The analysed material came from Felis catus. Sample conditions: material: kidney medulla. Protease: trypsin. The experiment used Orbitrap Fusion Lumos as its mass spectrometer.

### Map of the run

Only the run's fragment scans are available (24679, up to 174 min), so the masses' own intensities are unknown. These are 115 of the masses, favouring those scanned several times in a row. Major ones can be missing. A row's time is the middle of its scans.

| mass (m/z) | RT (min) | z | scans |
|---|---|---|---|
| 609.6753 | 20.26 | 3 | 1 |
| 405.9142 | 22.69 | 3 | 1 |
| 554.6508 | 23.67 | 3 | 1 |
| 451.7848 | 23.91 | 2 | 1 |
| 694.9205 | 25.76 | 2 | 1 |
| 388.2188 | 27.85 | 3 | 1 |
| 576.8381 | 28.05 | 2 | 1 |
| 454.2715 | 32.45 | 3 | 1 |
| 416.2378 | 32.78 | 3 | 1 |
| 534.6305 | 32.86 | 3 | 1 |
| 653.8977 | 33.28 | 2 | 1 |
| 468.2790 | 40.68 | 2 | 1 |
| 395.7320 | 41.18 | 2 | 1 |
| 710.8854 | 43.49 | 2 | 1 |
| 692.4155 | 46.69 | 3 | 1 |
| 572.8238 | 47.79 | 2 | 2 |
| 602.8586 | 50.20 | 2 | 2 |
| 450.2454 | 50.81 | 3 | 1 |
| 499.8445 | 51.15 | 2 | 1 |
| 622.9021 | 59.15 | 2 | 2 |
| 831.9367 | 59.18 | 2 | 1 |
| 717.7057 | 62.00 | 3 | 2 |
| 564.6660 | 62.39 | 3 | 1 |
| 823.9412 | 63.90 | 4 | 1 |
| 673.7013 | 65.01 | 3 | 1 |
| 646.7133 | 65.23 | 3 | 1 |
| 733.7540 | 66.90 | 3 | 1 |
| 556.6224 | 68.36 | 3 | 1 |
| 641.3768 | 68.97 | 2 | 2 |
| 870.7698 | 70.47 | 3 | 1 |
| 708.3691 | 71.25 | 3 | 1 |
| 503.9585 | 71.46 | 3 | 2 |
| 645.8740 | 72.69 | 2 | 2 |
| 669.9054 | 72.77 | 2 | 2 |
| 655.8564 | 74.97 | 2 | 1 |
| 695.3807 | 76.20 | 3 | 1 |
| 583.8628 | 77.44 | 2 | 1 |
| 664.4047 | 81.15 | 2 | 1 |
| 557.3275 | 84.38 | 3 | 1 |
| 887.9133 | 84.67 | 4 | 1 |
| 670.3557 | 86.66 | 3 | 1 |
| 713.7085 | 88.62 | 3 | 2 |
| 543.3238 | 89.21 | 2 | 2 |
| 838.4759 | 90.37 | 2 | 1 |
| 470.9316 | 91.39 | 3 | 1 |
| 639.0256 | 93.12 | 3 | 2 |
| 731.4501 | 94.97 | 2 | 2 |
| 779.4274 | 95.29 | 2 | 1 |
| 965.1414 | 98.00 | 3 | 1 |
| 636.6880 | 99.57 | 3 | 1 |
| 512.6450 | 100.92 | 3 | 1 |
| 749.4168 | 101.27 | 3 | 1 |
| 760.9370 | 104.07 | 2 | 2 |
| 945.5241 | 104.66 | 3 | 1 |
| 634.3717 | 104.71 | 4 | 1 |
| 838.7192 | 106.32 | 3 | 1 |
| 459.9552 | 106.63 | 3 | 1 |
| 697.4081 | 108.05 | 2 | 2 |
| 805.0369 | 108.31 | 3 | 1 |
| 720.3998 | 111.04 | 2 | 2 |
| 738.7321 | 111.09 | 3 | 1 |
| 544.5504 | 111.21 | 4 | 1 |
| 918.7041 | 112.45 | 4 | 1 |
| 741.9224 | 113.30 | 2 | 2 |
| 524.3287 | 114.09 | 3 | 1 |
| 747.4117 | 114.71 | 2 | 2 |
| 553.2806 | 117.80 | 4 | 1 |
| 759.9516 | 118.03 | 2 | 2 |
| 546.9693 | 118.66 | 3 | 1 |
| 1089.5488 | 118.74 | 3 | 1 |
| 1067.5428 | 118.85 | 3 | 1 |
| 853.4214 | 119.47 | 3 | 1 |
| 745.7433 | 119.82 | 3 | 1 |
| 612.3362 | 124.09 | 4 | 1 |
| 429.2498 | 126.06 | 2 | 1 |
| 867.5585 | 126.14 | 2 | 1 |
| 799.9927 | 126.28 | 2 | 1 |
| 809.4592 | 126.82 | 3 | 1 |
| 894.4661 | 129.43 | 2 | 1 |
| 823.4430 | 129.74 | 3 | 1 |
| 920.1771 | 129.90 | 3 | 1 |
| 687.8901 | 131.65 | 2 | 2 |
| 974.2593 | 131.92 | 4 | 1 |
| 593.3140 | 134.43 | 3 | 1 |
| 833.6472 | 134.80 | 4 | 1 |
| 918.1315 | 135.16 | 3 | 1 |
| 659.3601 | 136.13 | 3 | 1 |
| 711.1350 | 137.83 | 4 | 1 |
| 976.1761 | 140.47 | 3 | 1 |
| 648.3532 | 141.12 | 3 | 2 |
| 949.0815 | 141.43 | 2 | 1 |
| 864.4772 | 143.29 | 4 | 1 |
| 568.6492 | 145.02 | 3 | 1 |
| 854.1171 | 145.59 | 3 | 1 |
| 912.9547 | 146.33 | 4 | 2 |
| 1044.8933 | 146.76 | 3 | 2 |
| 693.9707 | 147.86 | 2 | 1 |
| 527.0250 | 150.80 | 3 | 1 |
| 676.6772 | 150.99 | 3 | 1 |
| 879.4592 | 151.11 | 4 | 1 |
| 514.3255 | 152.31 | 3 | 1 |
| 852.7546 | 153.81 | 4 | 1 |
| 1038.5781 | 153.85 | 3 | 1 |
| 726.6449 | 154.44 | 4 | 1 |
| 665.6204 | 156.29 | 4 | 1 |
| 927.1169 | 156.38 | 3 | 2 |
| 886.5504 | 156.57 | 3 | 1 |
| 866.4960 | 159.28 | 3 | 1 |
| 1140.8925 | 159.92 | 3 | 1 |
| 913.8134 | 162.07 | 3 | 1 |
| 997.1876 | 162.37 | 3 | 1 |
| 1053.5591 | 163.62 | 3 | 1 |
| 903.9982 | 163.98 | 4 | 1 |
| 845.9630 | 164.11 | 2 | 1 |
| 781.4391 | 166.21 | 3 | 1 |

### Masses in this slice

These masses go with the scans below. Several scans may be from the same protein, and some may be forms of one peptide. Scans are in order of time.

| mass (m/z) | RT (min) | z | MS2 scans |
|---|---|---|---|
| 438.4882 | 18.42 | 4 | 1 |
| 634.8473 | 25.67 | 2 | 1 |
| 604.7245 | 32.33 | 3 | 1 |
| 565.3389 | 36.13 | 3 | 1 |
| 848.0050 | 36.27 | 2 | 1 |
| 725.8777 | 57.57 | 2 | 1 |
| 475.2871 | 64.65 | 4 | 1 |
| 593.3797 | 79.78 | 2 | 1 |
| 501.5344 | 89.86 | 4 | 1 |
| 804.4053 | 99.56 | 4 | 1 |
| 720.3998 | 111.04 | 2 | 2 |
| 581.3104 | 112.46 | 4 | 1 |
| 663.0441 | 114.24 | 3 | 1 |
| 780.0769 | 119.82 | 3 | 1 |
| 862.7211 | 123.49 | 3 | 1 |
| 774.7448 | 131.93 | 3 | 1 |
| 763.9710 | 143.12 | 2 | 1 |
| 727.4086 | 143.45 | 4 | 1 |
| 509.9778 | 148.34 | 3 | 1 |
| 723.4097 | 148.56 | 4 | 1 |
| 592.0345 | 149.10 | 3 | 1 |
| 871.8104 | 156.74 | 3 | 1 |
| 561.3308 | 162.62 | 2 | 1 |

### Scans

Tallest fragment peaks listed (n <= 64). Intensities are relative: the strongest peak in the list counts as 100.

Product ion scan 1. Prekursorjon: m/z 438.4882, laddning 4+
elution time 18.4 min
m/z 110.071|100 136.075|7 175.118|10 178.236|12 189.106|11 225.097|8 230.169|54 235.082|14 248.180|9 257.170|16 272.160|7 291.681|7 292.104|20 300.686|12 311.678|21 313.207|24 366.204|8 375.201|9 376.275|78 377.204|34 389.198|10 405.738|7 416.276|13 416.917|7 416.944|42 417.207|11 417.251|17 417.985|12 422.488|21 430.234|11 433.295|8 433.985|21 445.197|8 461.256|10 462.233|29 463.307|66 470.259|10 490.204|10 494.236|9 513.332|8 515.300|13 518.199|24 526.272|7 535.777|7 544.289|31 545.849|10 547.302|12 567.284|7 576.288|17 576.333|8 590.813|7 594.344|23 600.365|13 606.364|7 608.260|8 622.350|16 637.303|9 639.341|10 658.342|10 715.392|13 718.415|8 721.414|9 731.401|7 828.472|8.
Leading candidate: [TMT6plex]-M[Oxidation]PPSHQLDHSK[TMT6plex] 0.99
Protein: Rho GTPase activating protein 1 (ARHGAP1, A0ABI7XRD5)
Fragment ions:
H immonium	110.071
SH internal	225.097
intact tag	230.169
y3-H2O++	291.681
y3++	300.686
y1	376.275
b1	377.204
b5-H2O++	389.198
y5-H2O++	405.738
parent-CH4SO++++	422.488
parent-H2O++++	433.985
b6++	462.233
y2	463.307
y6-NH3++	470.259
HQLD internal	494.236
y7++	547.302
b8-H2O++	567.284
b8++	576.288
y8++	590.813
b4-CH4SO	594.344
y3	600.365
y9++	639.341
b4	658.342
y4	715.392
b5-CH4SO	731.401
y5	828.472

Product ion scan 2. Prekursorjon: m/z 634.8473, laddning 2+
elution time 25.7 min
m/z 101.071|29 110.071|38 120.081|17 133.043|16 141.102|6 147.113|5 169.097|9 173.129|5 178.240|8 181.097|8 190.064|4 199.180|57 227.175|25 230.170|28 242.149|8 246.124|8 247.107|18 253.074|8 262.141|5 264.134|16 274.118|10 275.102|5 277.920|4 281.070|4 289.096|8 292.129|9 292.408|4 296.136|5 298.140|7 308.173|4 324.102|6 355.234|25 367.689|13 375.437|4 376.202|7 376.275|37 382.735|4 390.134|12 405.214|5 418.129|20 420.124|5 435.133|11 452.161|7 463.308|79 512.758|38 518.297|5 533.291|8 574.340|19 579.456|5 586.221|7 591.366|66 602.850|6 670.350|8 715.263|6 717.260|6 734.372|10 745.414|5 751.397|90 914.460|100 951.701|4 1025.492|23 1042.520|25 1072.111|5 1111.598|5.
Leading candidate: LIQYC[Carbamidomethyl]QSK[TMT6plex] 0.99
Protein: NADP-dependent oxidoreductase domain-containing protein (AKR1B1, A0ABI7WVV4)
Fragment ions:
Q immonium	101.071
C(cam) immonium	133.043
a2	199.180
b2	227.175
intact tag	230.170
IQ internal	242.149
QY-CO internal	264.134
C[Carbamidomethyl]Q internal	289.096
QY internal	292.129
YC[Carbamidomethyl] internal	324.102
b3	355.234
y4-NH3++	367.689
y4++	376.202
y1	376.275
IQY internal	405.214
QYC[Carbamidomethyl] internal	452.161
y2	463.308
y6-H2O++	512.758
b4	518.297
y3-NH3	574.340
y3	591.366
y4-NH3	734.372
y4	751.397
y5	914.460
y6-NH3	1025.492
y6	1042.520

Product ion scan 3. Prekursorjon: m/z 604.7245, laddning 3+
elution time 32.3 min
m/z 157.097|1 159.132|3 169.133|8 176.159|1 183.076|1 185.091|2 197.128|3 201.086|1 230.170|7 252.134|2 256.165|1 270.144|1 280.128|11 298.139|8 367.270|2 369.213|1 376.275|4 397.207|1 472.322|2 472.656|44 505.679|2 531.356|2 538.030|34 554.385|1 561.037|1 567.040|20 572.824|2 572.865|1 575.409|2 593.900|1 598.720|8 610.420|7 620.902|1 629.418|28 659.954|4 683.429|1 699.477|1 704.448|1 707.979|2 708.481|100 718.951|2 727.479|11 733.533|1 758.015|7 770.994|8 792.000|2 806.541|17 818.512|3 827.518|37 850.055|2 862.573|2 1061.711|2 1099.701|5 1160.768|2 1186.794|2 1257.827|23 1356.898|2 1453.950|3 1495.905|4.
Leading candidate: [Acetyl]-ASPVPVK[TMT6plex]EK[TMT6plex]K[TMT6plex] 0.99
Protein: ATP synthase F(0) complex subunit f, mitochondrial (ATP5MF, A0ABI7WET9)
Fragment ions:
b2-H2O	183.076
b2	201.086
intact tag	230.170
a3	270.144
b3-H2O	280.128
b3	298.139
y2++	367.270
a4	369.213
y1	376.275
b4	397.207
y7+++	505.679
y8+++	538.030
PVK[TMT6plex] internal	554.385
y9+++	567.040
parent-H2O+++	598.720
y4++	610.420
y5++	659.954
PVK[TMT6plex]E internal	683.429
y6-H2O++	699.477
y6++	708.481
b9++	718.951
y2	733.533
y7++	758.015
y8++	806.541
y9++	850.055
y3	862.573

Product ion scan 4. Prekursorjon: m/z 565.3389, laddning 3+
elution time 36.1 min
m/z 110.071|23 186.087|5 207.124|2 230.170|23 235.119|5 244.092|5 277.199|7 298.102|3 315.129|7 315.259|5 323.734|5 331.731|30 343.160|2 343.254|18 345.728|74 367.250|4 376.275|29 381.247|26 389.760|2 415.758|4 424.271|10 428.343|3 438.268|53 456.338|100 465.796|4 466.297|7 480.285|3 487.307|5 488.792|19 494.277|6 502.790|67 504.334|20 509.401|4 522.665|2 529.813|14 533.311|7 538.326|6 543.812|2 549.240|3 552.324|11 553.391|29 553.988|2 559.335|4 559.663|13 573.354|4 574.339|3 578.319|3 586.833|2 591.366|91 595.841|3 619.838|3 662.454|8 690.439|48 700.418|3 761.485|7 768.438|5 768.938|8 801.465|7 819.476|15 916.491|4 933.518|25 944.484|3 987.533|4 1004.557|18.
Leading candidate: [TMT6plex]-LLPHANEVSQK[TMT6plex] 0.99
Protein: Apolipoprotein A-IV (APOA4, M3W955)
Fragment ions:
H immonium	110.071
AN internal	186.087
PH-CO internal	207.124
intact tag	230.170
PH internal	235.119
NE internal	244.092
ANE internal	315.129
a1	315.259
NEV internal	343.160
b1	343.254
b4++	345.728
y1	376.275
b5++	381.247
a2	428.343
b6++	438.268
b2	456.338
y2-NH3	487.307
b7-NH3++	494.277
b7++	502.790
y2	504.334
b8-NH3++	543.812
PHANE internal	549.240
b8++	552.324
b3	553.391
parent-H2O+++	559.335
parent-NH3+++	559.663
y3-H2O	573.354
y3-NH3	574.339
b9-H2O++	586.833
y3	591.366
b9++	595.841
y9++	619.838
b5	761.485
y5-H2O	801.465
y5	819.476
y6-NH3	916.491
y6	933.518

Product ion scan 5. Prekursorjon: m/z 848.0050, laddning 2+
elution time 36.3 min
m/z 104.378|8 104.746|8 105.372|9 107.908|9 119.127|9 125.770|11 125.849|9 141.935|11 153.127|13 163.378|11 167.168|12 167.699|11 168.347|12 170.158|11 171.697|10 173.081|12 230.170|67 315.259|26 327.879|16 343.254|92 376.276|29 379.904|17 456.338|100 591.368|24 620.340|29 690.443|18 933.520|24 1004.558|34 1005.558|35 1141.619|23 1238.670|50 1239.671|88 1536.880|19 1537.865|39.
Leading candidate: [TMT6plex]-LLPHANEVSQK[TMT6plex] picked at isotope +1 0.99
Protein: Apolipoprotein A-IV (APOA4, M3W955)
Fragment ions:
intact tag	230.170
a1	315.259
b1	343.254
y1	376.276
b2	456.338
y3	591.368
b4	690.443
y6	933.520
y8	1141.619
y9	1238.670
y9 isotope	1239.671

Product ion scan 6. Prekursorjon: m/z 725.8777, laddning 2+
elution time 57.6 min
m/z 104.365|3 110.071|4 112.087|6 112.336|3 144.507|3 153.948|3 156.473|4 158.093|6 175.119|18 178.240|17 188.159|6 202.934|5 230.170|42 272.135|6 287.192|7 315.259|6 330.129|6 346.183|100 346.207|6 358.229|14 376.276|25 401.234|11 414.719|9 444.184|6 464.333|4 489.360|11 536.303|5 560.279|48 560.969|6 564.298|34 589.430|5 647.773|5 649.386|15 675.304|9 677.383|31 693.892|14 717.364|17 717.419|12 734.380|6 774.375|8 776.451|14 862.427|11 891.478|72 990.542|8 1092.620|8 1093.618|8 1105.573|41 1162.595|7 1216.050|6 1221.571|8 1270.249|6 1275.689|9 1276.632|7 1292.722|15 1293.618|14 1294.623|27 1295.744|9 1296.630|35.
Leading candidate: [TMT6plex]-GNYLVDVDGNR 0.99
Protein: 4-aminobutyrate aminotransferase, mitochondrial (ABAT, A0ABI7WQ92)
Fragment ions:
R-NH3 immonium	112.087
y1-NH3	158.093
y1	175.119
intact tag	230.170
y2-NH3	272.135
b1	287.192
DVD internal	330.129
y3	346.183
b2	401.234
y4-NH3	444.184
a3	536.303
y5	560.279
b3	564.298
a4	649.386
y6	675.304
b4	677.383
parent-NH3++	717.364
y7	774.375
b5	776.451
b6	891.478
b7	990.542
b8	1105.573
b9	1162.595
b10	1276.632

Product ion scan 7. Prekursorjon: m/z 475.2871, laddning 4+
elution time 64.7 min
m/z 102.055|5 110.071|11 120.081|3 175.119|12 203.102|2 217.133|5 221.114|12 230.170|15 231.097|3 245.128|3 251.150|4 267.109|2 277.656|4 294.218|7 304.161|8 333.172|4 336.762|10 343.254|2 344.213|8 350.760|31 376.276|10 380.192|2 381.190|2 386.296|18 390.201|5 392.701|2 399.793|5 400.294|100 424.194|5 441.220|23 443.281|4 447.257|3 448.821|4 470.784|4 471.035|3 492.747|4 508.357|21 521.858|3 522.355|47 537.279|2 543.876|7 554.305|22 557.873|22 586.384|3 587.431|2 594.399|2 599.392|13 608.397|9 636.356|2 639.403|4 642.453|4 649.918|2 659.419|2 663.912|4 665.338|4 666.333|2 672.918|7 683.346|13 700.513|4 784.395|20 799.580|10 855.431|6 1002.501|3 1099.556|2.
Leading candidate: [TMT6plex]-K[TMT6plex]LVPFATELHER 0.99
Protein: Apolipoprotein A-IV (APOA4, M3W955)
Fragment ions:
E immonium	102.055
H immonium	110.071
F immonium	120.081
y1	175.119
TE-CO internal	203.102
PF-CO internal	217.133
y3++	221.114
intact tag	230.170
TE internal	231.097
PF internal	245.128
LH internal	251.150
HE internal	267.109
y4++	277.656
b1++	294.218
y2	304.161
y5-H2O++	333.172
b2++	350.760
ELH internal	380.192
y6++	392.701
b3++	400.294
y3-NH3	424.194
y3	441.220
b4++	448.821
parent-H2O++++	470.784
parent-NH3++++	471.035
y8-H2O++	492.747
b5++	522.355
y4-NH3	537.279
y4	554.305
b6++	557.873
b1	587.431
b7-H2O++	599.392
b7++	608.397
b8-H2O++	663.912
y5-H2O	665.338
b8++	672.918
y5	683.346
b2	700.513
y6	784.395
b3	799.580
y7	855.431
y8	1002.501
y9	1099.556

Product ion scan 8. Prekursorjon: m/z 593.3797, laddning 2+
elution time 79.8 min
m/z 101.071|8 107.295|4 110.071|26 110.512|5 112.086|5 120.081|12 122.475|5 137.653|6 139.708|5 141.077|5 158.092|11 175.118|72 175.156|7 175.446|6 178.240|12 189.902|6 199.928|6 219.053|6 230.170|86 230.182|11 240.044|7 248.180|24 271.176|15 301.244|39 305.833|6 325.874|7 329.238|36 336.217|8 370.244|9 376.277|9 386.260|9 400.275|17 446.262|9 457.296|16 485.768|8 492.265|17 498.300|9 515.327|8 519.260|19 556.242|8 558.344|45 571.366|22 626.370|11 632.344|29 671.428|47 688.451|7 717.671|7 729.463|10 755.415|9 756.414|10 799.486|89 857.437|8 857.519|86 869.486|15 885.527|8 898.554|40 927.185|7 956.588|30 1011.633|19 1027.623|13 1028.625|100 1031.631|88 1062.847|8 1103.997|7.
Leading candidate: [TMT6plex]-VGATLQVLR 0.99
Protein: Rho GTPase activating protein 1 (ARHGAP1, A0ABI7XRD5)
Fragment ions:
Q immonium	101.071
R-NH3 immonium	112.086
y1-NH3	158.092
y1	175.118
intact tag	230.170
y2-NH3	271.176
a1	301.244
b1	329.238
y3-NH3	370.244
b2	386.260
b3	457.296
y4-NH3	498.300
y4	515.327
b4	558.344
b5	671.428
y6	729.463
b6	799.486
y8	857.519
b7	898.554
b8	1011.633

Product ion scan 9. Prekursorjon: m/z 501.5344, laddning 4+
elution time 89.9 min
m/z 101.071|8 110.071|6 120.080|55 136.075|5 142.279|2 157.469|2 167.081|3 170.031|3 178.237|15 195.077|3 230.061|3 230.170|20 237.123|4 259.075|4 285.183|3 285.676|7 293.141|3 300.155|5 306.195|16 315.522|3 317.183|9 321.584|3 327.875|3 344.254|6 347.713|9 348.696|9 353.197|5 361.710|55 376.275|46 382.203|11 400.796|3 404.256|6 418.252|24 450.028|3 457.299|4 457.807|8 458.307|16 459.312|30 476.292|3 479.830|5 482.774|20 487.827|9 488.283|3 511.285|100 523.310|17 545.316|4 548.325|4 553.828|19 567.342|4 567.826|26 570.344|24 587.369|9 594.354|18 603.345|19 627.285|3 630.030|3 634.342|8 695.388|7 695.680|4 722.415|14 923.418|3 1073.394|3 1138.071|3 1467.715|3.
Leading candidate: [TMT6plex]-LNHQLEGLAFQM[Oxidation]K[TMT6plex] 0.99
Protein: Apolipoprotein A-IV (APOA4, M3W955)
Fragment ions:
Q immonium	101.071
H immonium	110.071
F immonium	120.080
intact tag	230.170
LEG internal	300.155
b4-NH3++	353.197
b4++	361.710
y1	376.275
b5++	418.252
b2	457.299
y2-CH4SO	459.312
b6++	482.774
b7++	511.285
y2	523.310
b8++	567.826
y3-CH4SO	587.369
b3	594.354
b9++	603.345
y3-NH3	634.342
b4	722.415

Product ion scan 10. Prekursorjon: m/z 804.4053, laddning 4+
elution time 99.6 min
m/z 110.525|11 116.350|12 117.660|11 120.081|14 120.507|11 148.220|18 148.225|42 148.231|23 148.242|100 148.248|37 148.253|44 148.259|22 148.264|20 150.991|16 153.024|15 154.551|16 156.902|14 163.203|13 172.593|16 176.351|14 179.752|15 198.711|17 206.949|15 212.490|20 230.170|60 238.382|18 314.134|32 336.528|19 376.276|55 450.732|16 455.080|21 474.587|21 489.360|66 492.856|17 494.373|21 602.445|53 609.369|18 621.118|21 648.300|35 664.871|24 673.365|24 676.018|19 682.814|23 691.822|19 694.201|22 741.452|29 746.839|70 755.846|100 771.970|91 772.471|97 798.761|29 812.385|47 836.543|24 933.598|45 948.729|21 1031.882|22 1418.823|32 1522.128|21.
Leading candidate: [TMT6plex]-GNNSAHNEQNSQIPSPTDC[Carbamidomethyl]PSFILK[TMT6plex] picked at isotope +1 0.90
Protein: Cordon-bleu ubiquitin-like domain-containing protein (COBLL1, A0ABI7ZJ39)
Fragment ions:
F immonium	120.081
intact tag	230.170
PTD internal	314.134
y1	376.276
y2	489.360
y3	602.445
b10++	648.300
b11-H2O++	682.814
b11++	691.822
b12-H2O++	746.839
b12++	755.846
b13++	812.385
y5	836.543
y6	933.598

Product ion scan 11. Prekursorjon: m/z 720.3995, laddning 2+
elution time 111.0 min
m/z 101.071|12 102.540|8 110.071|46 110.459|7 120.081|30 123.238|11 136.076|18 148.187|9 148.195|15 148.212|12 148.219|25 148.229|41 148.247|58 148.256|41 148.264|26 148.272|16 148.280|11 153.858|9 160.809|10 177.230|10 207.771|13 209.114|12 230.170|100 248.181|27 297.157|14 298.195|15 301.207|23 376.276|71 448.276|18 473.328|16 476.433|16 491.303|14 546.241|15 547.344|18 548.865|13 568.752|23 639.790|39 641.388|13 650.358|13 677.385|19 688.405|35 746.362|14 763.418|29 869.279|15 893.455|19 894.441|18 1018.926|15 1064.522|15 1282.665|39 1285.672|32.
Leading candidate: [TMT6plex]-AFVTDWDK[TMT6plex] 0.99
Protein: AAA+ ATPase domain-containing protein (ATAD3A, A0ABI7YH97)
Fragment ions:
F immonium	120.081
intact tag	230.170
b1	301.207
y1	376.276
b2	448.276
y2	491.303
b3	547.344
y3	677.385
b5	763.418
y5	893.455
b7	1064.522

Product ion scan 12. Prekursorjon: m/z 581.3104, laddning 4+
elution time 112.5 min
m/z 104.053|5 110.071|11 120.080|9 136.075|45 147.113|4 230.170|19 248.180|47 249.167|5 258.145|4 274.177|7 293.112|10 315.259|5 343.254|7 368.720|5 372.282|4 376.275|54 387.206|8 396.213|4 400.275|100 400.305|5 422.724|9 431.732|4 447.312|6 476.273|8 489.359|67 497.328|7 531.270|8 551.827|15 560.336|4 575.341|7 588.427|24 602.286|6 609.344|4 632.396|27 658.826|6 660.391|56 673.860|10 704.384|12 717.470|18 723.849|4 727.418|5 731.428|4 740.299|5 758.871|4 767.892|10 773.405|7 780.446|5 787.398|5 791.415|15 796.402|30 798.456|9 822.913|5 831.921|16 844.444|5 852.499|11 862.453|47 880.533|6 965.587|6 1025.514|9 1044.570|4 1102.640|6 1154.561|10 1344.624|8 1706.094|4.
Leading candidate: [TMT6plex]-LGPYAGGMEDHLSFLEK[TMT6plex] 0.90; else [TMT6plex]-LGPYAGGMEDHLSFELK[TMT6plex] 0.10
The order of two neighbouring residues is in doubt.
Protein: Apolipoprotein A-IV (APOA4, M3W955)
Fragment ions under the best match:
M immonium	104.053
H immonium	110.071
F immonium	120.080
Y immonium	136.075
intact tag	230.170
a1	315.259
b1	343.254
a2	372.282
y1	376.275
b2	400.275
b3	497.328
y12+++	531.270
y7++	551.827
y8++	609.344
a4	632.396
b4	660.391
y9++	673.860
b5	731.428
y11++	767.892
y12-H2O++	787.398
y12++	796.402
y13-H2O++	822.913
y13++	831.921
y5	852.499
y6	965.587
y7	1102.640

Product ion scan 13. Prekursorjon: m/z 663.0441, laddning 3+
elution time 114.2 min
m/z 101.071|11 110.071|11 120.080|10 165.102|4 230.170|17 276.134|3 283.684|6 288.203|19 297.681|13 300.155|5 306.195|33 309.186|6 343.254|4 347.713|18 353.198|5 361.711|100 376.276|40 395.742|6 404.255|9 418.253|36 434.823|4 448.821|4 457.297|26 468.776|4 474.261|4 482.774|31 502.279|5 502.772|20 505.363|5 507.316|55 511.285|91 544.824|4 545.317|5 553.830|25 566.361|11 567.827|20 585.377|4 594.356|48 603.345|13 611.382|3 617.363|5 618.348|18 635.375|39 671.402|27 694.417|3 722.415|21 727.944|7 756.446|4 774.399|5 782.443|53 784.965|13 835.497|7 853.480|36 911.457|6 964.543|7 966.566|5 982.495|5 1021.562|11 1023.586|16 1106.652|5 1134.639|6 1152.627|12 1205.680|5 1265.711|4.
Relative to scan 9, the neutral mass is about 16.00 Da lighter. Shared peaks include scan 9's b4, b4++, b5++, b6++, b7++, b8++, b9++ and y1. Moved by the same mass: scan 9's y2 to 507.316.
Leading candidate: [TMT6plex]-LNHQLEGLAFQMK[TMT6plex] 0.99
Protein: Apolipoprotein A-IV (APOA4, M3W955)
Fragment ions:
Q immonium	101.071
H immonium	110.071
F immonium	120.080
intact tag	230.170
FQ internal	276.134
b3++	297.681
LEG internal	300.155
b1	343.254
b4-NH3++	353.198
b4++	361.711
y1	376.276
b5++	418.253
b2	457.297
b6-NH3++	474.261
b6++	482.774
b7-H2O++	502.279
b7-NH3++	502.772
y2	507.316
b7++	511.285
a3	566.361
b8++	567.827
b3	594.356
b9++	603.345
y3-H2O	617.363
y3-NH3	618.348
y3	635.375
a4	694.417
b4	722.415
y4	782.443
b5	835.497
y5	853.480
b6	964.543
y6	966.566
b7	1021.562
y7	1023.586
a8	1106.652
b8	1134.639
y8	1152.627
b9	1205.680
y9	1265.711

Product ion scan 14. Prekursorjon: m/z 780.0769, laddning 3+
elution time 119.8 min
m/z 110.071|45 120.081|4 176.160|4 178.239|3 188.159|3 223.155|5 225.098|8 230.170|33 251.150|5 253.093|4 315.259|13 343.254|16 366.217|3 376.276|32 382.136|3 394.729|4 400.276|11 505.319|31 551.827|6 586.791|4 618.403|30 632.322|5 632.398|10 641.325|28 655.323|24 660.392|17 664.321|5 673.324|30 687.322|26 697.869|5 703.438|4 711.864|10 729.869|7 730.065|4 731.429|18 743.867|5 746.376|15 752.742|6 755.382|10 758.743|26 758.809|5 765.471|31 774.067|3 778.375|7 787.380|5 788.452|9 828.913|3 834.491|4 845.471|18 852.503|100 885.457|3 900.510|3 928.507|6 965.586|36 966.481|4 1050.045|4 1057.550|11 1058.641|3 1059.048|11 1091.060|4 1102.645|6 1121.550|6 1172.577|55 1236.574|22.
Against scan 12, this peptide measures about 16.00 Da heavier. The peaks in common include that scan's b2, b4, b5, y1, y5, y6, y7 and y7++.
Leading candidate: [TMT6plex]-LGPYAGGM[Oxidation]EDHLSFLEK[TMT6plex] 0.99
Protein: Apolipoprotein A-IV (APOA4, M3W955)
Fragment ions:
H immonium	110.071
F immonium	120.081
HL-CO internal	223.155
DH-CO internal	225.098
intact tag	230.170
HL internal	251.150
DH internal	253.093
a1	315.259
b1	343.254
y1	376.276
EDH internal	382.136
b2	400.276
y2	505.319
y7++	551.827
y3	618.403
a4	632.398
b4	660.392
b11++	687.322
a5	703.438
b5	731.429
b12++	743.867
parent-CH4SO+++	758.743
y4	765.471
parent-H2O+++	774.067
b13-H2O++	778.375
b13++	787.380
b6	788.452
y5-H2O	834.491
b7	845.471
y5	852.503
b8-CH4SO	928.507
y6	965.586
b9-CH4SO	1057.550
y7	1102.645
b9	1121.550
b10-CH4SO	1172.577
b10	1236.574

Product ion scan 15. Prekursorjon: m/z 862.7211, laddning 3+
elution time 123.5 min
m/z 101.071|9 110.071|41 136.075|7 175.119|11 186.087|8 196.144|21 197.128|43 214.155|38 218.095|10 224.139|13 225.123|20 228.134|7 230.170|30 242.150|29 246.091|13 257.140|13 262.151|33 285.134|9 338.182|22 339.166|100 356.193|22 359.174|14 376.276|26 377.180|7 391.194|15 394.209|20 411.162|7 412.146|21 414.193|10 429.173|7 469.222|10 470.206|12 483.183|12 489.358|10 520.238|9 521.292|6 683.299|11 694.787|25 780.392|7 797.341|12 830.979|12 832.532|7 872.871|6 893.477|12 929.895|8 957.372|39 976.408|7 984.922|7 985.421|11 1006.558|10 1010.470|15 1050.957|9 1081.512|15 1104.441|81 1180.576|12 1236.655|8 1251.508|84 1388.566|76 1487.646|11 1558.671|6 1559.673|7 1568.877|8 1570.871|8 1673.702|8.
Leading candidate: QLNMIQNADAVHFFC[Carbamidomethyl]NYEESR 0.99
Protein: 4-aminobutyrate aminotransferase, mitochondrial (ABAT, A0ABI7WQ92)
Fragment ions:
a1	101.071
H immonium	110.071
Y immonium	136.075
y1	175.119
NA internal	186.087
a2	214.155
NM-CO internal	218.095
b2-H2O	224.139
b2-NH3	225.123
LN internal	228.134
b2	242.150
NM internal	246.091
HF-CO internal	257.140
y2	262.151
HF internal	285.134
b3-H2O	338.182
b3-NH3	339.166
b3	356.193
LNM internal	359.174
y3	391.194
QNAD internal	429.173
b4-H2O	469.222
b4-NH3	470.206
y4	520.238
y5	683.299
y10++	694.787
y6	797.341
y14++	872.871
y15++	929.895
y7	957.372
y16-H2O++	984.922
y16-H2O++ isotope	985.421
b9-H2O	1010.470
b10-H2O	1081.512
y8	1104.441
b11-H2O	1180.576
y9	1251.508
y10	1388.566
y11	1487.646
y12	1558.671
y12 isotope	1559.673
y13	1673.702

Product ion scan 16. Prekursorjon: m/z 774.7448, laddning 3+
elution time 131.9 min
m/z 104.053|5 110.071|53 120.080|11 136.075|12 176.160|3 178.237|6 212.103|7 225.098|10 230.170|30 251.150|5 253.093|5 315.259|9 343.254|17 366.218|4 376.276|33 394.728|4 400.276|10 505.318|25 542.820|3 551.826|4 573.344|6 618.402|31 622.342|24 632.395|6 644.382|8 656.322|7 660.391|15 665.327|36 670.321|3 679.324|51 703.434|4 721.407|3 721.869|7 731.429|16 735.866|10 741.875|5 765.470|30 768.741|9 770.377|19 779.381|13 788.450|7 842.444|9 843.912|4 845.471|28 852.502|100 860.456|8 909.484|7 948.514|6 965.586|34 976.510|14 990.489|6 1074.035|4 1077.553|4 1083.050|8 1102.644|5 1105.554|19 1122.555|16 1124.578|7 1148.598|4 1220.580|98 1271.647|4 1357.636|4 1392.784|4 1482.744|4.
Same neutral mass as scan 12, at another charge, but 19 min later. The peaks in common include that scan's b2, b4, b5, y1, y5, y6, y7 and y7++.
Leading candidate: [TMT6plex]-LGPYAGGMEDHLSFLEK[TMT6plex] 0.99
Protein: Apolipoprotein A-IV (APOA4, M3W955)
Fragment ions:
M immonium	104.053
H immonium	110.071
F immonium	120.080
Y immonium	136.075
DH-CO internal	225.098
intact tag	230.170
HL internal	251.150
DH internal	253.093
a1	315.259
b1	343.254
y1	376.276
b2	400.276
y2	505.318
y7-H2O++	542.820
y7++	551.826
y3	618.402
a4	632.395
b4	660.391
b11-H2O++	670.321
b11++	679.324
a5	703.434
b5	731.429
b12++	735.866
y4	765.470
parent-H2O+++	768.741
b13-H2O++	770.377
b13++	779.381
b6	788.450
b14-H2O++	843.912
b7	845.471
y5	852.502
a8	948.514
y6	965.586
b8	976.510
y16++	990.489
a9	1077.553
y7	1102.644
b9	1105.554
b10	1220.580
b11	1357.636

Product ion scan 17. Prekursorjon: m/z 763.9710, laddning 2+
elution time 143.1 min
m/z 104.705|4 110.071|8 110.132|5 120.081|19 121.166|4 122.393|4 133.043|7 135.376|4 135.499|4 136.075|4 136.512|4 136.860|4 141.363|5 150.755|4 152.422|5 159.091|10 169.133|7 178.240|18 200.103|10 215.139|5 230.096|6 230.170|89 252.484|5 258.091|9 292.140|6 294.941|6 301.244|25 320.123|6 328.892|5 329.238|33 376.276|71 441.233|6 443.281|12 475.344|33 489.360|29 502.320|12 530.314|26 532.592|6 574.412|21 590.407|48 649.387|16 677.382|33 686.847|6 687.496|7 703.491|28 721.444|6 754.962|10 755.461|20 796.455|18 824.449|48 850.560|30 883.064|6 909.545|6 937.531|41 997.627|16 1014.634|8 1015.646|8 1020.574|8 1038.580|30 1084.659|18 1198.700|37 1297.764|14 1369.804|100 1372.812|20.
Leading candidate: [TMT6plex]-VNSFFITLK[TMT6plex] 0.99
Protein: Apolipoprotein A-IV (APOA4, M3W955)
Fragment ions:
F immonium	120.081
IT internal	215.139
intact tag	230.170
a1	301.244
b1	329.238
y1	376.276
b2	443.281
y2	489.360
a3	502.320
b3	530.314
y3	590.407
a4	649.387
b4	677.382
y4	703.491
parent-H2O++	754.962
parent-NH3++	755.461
a5	796.455
b5	824.449
y5	850.560
b6	937.531
y6	997.627
b7-H2O	1020.574
b7	1038.580
y7	1084.659
y8	1198.700

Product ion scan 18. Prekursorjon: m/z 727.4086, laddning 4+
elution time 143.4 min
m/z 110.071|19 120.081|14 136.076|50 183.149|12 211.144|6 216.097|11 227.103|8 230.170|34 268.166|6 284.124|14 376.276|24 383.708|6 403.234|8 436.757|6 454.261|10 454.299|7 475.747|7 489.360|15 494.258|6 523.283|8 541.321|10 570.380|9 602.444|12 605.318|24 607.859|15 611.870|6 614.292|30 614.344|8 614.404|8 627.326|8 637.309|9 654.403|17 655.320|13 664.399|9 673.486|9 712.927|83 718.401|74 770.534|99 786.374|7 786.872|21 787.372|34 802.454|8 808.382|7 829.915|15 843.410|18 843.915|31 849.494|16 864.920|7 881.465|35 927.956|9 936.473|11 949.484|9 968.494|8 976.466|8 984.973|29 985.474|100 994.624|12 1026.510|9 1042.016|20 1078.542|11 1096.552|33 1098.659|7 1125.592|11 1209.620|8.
Leading candidate: [TMT6plex]-M[Oxidation]LDLYSQISSVPIGYSHPALLK[TMT6plex] 0.99
Protein: 4-aminobutyrate aminotransferase, mitochondrial (ABAT, A0ABI7WQ92)
Fragment ions:
H immonium	110.071
Y immonium	136.076
PI-CO internal	183.149
PI internal	211.144
SQ internal	216.097
intact tag	230.170
PIG internal	268.166
y1	376.276
y6++	454.299
y2	489.360
b3-CH4SO	541.321
y3	602.444
b3	605.318
y9++	607.859
b4-CH4SO	654.403
PIGYSH internal	655.320
y10++	664.399
y4	673.486
y11++	712.927
b4	718.401
y5	770.534
y14++	849.494
b5	881.465
b6	968.494
y7	994.624
b7-H2O	1078.542
b7	1096.552

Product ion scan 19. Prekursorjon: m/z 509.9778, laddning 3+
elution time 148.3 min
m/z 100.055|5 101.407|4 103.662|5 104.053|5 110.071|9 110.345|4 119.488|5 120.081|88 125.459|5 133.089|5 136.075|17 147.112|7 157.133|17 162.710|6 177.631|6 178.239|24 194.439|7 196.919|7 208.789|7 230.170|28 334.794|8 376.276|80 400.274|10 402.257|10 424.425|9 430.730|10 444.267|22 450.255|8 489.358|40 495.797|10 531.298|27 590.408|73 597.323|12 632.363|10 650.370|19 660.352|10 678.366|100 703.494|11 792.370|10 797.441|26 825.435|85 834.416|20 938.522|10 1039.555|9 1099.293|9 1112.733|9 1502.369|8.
Against scan 17, the neutral mass is about 0.98 Da heavier. Recurring here: that scan's y1, y2, y3 and y4. Shifted by that mass: scan 17's b2 to 444.267, b3 to 531.298, b4 to 678.366, b5 to 825.435, b6 to 938.522.
Leading candidate: [TMT6plex]-VN[Deamidated]SFFITLK[TMT6plex] 0.98
Protein: Apolipoprotein A-IV (APOA4, M3W955)
Fragment ions:
F immonium	120.081
intact tag	230.170
y1	376.276
b2	444.267
y2	489.358
b3	531.298
y3	590.408
a4	650.370
b4-H2O	660.352
b4	678.366
y4	703.494
a5	797.441
b5	825.435
b6	938.522

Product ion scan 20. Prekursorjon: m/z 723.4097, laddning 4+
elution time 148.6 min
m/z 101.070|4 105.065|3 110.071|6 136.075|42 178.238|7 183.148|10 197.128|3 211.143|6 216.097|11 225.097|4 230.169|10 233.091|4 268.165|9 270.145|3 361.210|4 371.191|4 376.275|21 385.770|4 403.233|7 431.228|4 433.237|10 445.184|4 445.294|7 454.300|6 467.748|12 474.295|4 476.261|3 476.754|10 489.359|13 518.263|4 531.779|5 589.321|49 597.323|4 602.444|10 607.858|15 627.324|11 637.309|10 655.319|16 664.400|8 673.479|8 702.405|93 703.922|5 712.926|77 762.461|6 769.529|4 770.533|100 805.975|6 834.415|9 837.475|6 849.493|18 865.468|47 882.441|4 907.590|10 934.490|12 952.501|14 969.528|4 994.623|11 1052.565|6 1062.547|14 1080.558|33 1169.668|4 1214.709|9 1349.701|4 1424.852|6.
Against scan 18, the neutral mass is about 16.00 Da lighter. The peaks in common include that scan's y4, y5, y6++, y7, y9++, y10++, y11++ and y14++. Moved by the same mass: scan 18's b3 to 589.321, b4 to 702.405, b5 to 865.468, b6 to 952.501, b7 to 1080.558.
Leading candidate: [TMT6plex]-MLDLYSQISSVPIGYSHPALLK[TMT6plex] 0.99
Protein: 4-aminobutyrate aminotransferase, mitochondrial (ABAT, A0ABI7WQ92)
Fragment ions:
Q immonium	101.070
H immonium	110.071
Y immonium	136.075
PI-CO internal	183.148
VP internal	197.128
PI internal	211.143
SQ internal	216.097
SH internal	225.097
intact tag	230.169
PIG internal	268.165
b1	361.210
SSVP internal	371.191
y1	376.275
y5++	385.770
PIGY internal	431.228
GYSH internal	445.184
y6++	454.300
b2	474.295
y2	489.359
PIGYS internal	518.263
b3	589.321
y3	602.444
y9++	607.858
PIGYSH internal	655.319
y10++	664.400
y4	673.479
b4	702.405
y11-H2O++	703.922
y11++	712.926
y12++	762.461
y5	770.533
y13++	805.975
a5	837.475
y14++	849.493
b5	865.468
y6	907.590
b6-H2O	934.490
b6	952.501
y7	994.623
a7	1052.565
b7-H2O	1062.547
b7	1080.558
y9	1214.709
b10-H2O	1349.701
y11	1424.852

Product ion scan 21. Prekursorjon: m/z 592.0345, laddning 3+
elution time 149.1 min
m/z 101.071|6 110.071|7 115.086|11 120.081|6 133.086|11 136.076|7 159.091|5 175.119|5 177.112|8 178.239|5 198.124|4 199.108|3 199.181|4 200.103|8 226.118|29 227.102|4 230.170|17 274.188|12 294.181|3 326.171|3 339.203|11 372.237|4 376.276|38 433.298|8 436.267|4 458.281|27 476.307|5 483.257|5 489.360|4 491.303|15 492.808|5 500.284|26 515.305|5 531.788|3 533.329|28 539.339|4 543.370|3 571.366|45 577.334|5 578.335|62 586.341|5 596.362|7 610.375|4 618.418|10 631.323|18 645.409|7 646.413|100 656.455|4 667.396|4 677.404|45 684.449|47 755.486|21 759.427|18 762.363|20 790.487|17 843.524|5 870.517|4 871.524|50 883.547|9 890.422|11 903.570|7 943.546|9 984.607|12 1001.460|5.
Leading candidate: [TMT6plex]-FVGIPQLLVSDK[TMT6plex] 0.99
Protein: Cordon-bleu ubiquitin-like domain-containing protein (COBLL1, A0ABI7ZJ39)
Fragment ions:
Q immonium	101.071
F immonium	120.081
PQ-CO internal	198.124
PQ internal	226.118
intact tag	230.170
y4++	339.203
y1	376.276
b2	476.307
y2	491.303
b3	533.329
y3	578.335
a4	618.418
b4	646.413
y4	677.404
y5	790.487
a6	843.524
b6	871.524
y6	903.570
b7	984.607

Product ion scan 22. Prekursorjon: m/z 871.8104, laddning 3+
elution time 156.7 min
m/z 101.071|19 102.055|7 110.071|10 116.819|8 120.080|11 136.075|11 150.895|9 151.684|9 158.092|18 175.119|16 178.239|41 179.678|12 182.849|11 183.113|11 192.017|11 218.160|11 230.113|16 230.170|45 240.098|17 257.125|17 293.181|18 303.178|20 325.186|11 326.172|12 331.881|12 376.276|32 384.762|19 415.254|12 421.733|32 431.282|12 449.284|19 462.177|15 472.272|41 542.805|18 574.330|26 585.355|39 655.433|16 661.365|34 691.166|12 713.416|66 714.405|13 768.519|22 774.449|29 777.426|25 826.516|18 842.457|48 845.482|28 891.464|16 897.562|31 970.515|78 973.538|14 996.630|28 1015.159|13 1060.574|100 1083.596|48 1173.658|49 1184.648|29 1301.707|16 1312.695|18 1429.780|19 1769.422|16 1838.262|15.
Leading candidate: [TMT6plex]-GGQLQEQLTQQLSQALSSAIAGR 0.99
Protein: Enhancer of mRNA-decapping protein 4 (EDC4, A0ABI7W8D3)
Fragment ions:
Q immonium	101.071
E immonium	102.055
y1-NH3	158.092
y1	175.119
TQ internal	230.113
intact tag	230.170
QQ internal	257.125
y3	303.178
b3	472.272
y6	574.330
b4	585.355
y7	661.365
b5	713.416
y8	774.449
b6	842.457
y9	845.482
b7	970.515
y10	973.538
y11	1060.574
b8	1083.596
y12	1173.658
b9	1184.648
y13	1301.707
b10	1312.695
y14	1429.780

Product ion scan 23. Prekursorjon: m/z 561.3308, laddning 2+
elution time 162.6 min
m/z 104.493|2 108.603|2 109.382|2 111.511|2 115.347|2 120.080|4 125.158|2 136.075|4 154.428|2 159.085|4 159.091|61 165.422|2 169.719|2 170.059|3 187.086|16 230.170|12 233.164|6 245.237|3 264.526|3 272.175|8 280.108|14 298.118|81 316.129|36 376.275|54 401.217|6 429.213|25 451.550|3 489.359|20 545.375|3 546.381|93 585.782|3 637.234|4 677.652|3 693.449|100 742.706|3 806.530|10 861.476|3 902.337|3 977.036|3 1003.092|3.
Leading candidate: [Acetyl]-SWLFGIK[TMT6plex] 0.99
Protein: AAA+ ATPase domain-containing protein (ATAD3A, A0ABI7YH97)
Fragment ions:
F immonium	120.080
W immonium	159.091
intact tag	230.170
b2-H2O	298.118
b2	316.129
y1	376.275
a3	401.217
b3	429.213
y2	489.359
y3	546.381
y4	693.449
y5	806.530

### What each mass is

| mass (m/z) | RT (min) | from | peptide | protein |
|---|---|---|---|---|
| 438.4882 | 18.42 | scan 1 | [TMT6plex]-M[Oxidation]PPSHQLDHSK[TMT6plex] | ARHGAP1 |
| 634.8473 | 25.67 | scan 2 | LIQYC[Carbamidomethyl]QSK[TMT6plex] | AKR1B1 |
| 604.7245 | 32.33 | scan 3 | [Acetyl]-ASPVPVK[TMT6plex]EK[TMT6plex]K[TMT6plex] | ATP5MF |
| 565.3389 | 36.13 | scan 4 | [TMT6plex]-LLPHANEVSQK[TMT6plex] | APOA4 |
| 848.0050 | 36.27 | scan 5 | [TMT6plex]-LLPHANEVSQK[TMT6plex] picked at isotope +1 | APOA4 |
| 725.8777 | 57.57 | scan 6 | [TMT6plex]-GNYLVDVDGNR | ABAT |
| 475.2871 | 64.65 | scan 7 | [TMT6plex]-K[TMT6plex]LVPFATELHER | APOA4 |
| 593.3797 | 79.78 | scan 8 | [TMT6plex]-VGATLQVLR | ARHGAP1 |
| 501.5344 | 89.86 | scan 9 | [TMT6plex]-LNHQLEGLAFQM[Oxidation]K[TMT6plex] | APOA4 |
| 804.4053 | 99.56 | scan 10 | [TMT6plex]-GNNSAHNEQNSQIPSPTDC[Carbamidomethyl]PSFILK[TMT6plex] picked at isotope +1 | COBLL1 |
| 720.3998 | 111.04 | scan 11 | [TMT6plex]-AFVTDWDK[TMT6plex] | ATAD3A |
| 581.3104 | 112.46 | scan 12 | [TMT6plex]-LGPYAGGMEDHLSFLEK[TMT6plex] | APOA4 |
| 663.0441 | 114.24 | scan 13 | [TMT6plex]-LNHQLEGLAFQMK[TMT6plex] | APOA4 |
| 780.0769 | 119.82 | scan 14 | [TMT6plex]-LGPYAGGM[Oxidation]EDHLSFLEK[TMT6plex] | APOA4 |
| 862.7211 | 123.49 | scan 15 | QLNMIQNADAVHFFC[Carbamidomethyl]NYEESR | ABAT |
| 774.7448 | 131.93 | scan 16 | [TMT6plex]-LGPYAGGMEDHLSFLEK[TMT6plex] | APOA4 |
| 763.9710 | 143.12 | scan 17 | [TMT6plex]-VNSFFITLK[TMT6plex] | APOA4 |
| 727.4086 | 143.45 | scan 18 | [TMT6plex]-M[Oxidation]LDLYSQISSVPIGYSHPALLK[TMT6plex] | ABAT |
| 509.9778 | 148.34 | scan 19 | [TMT6plex]-VN[Deamidated]SFFITLK[TMT6plex] | APOA4 |
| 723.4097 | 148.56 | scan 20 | [TMT6plex]-MLDLYSQISSVPIGYSHPALLK[TMT6plex] | ABAT |
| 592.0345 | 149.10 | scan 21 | [TMT6plex]-FVGIPQLLVSDK[TMT6plex] | COBLL1 |
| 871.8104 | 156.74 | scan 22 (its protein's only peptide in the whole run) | [TMT6plex]-GGQLQEQLTQQLSQALSSAIAGR | EDC4 (rests on one peptide) |
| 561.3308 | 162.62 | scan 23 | [Acetyl]-SWLFGIK[TMT6plex] | ATAD3A |

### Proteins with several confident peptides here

- Scans 1 and 8: 2 peptides of Rho GTPase activating protein 1 (ARHGAP1, A0ABI7XRD5). These scans cover residues 93-103 and 350-358 of its 439 residues.
- Scans 4, 5, 7, 9, 12, 13, 14, 16, 17 and 19: 5 peptides of Apolipoprotein A-IV (APOA4, M3W955). These scans cover residues 79-90, 113-123, 234-246, 329-345 and 351-359 of its 382 residues.
- Scans 6, 15, 18 and 20: 3 peptides of 4-aminobutyrate aminotransferase, mitochondrial (ABAT, A0ABI7WQ92). These scans cover residues 61-114 of its 500 residues.
- Scans 10 and 21: 2 peptides of Cordon-bleu ubiquitin-like domain-containing protein (COBLL1, A0ABI7ZJ39). These scans cover residues 1099-1135 of its 1197 residues.
- Scans 11 and 23: 2 peptides of AAA+ ATPase domain-containing protein (ATAD3A, A0ABI7YH97). These scans cover residues 2-8 and 238-245 of its 584 residues.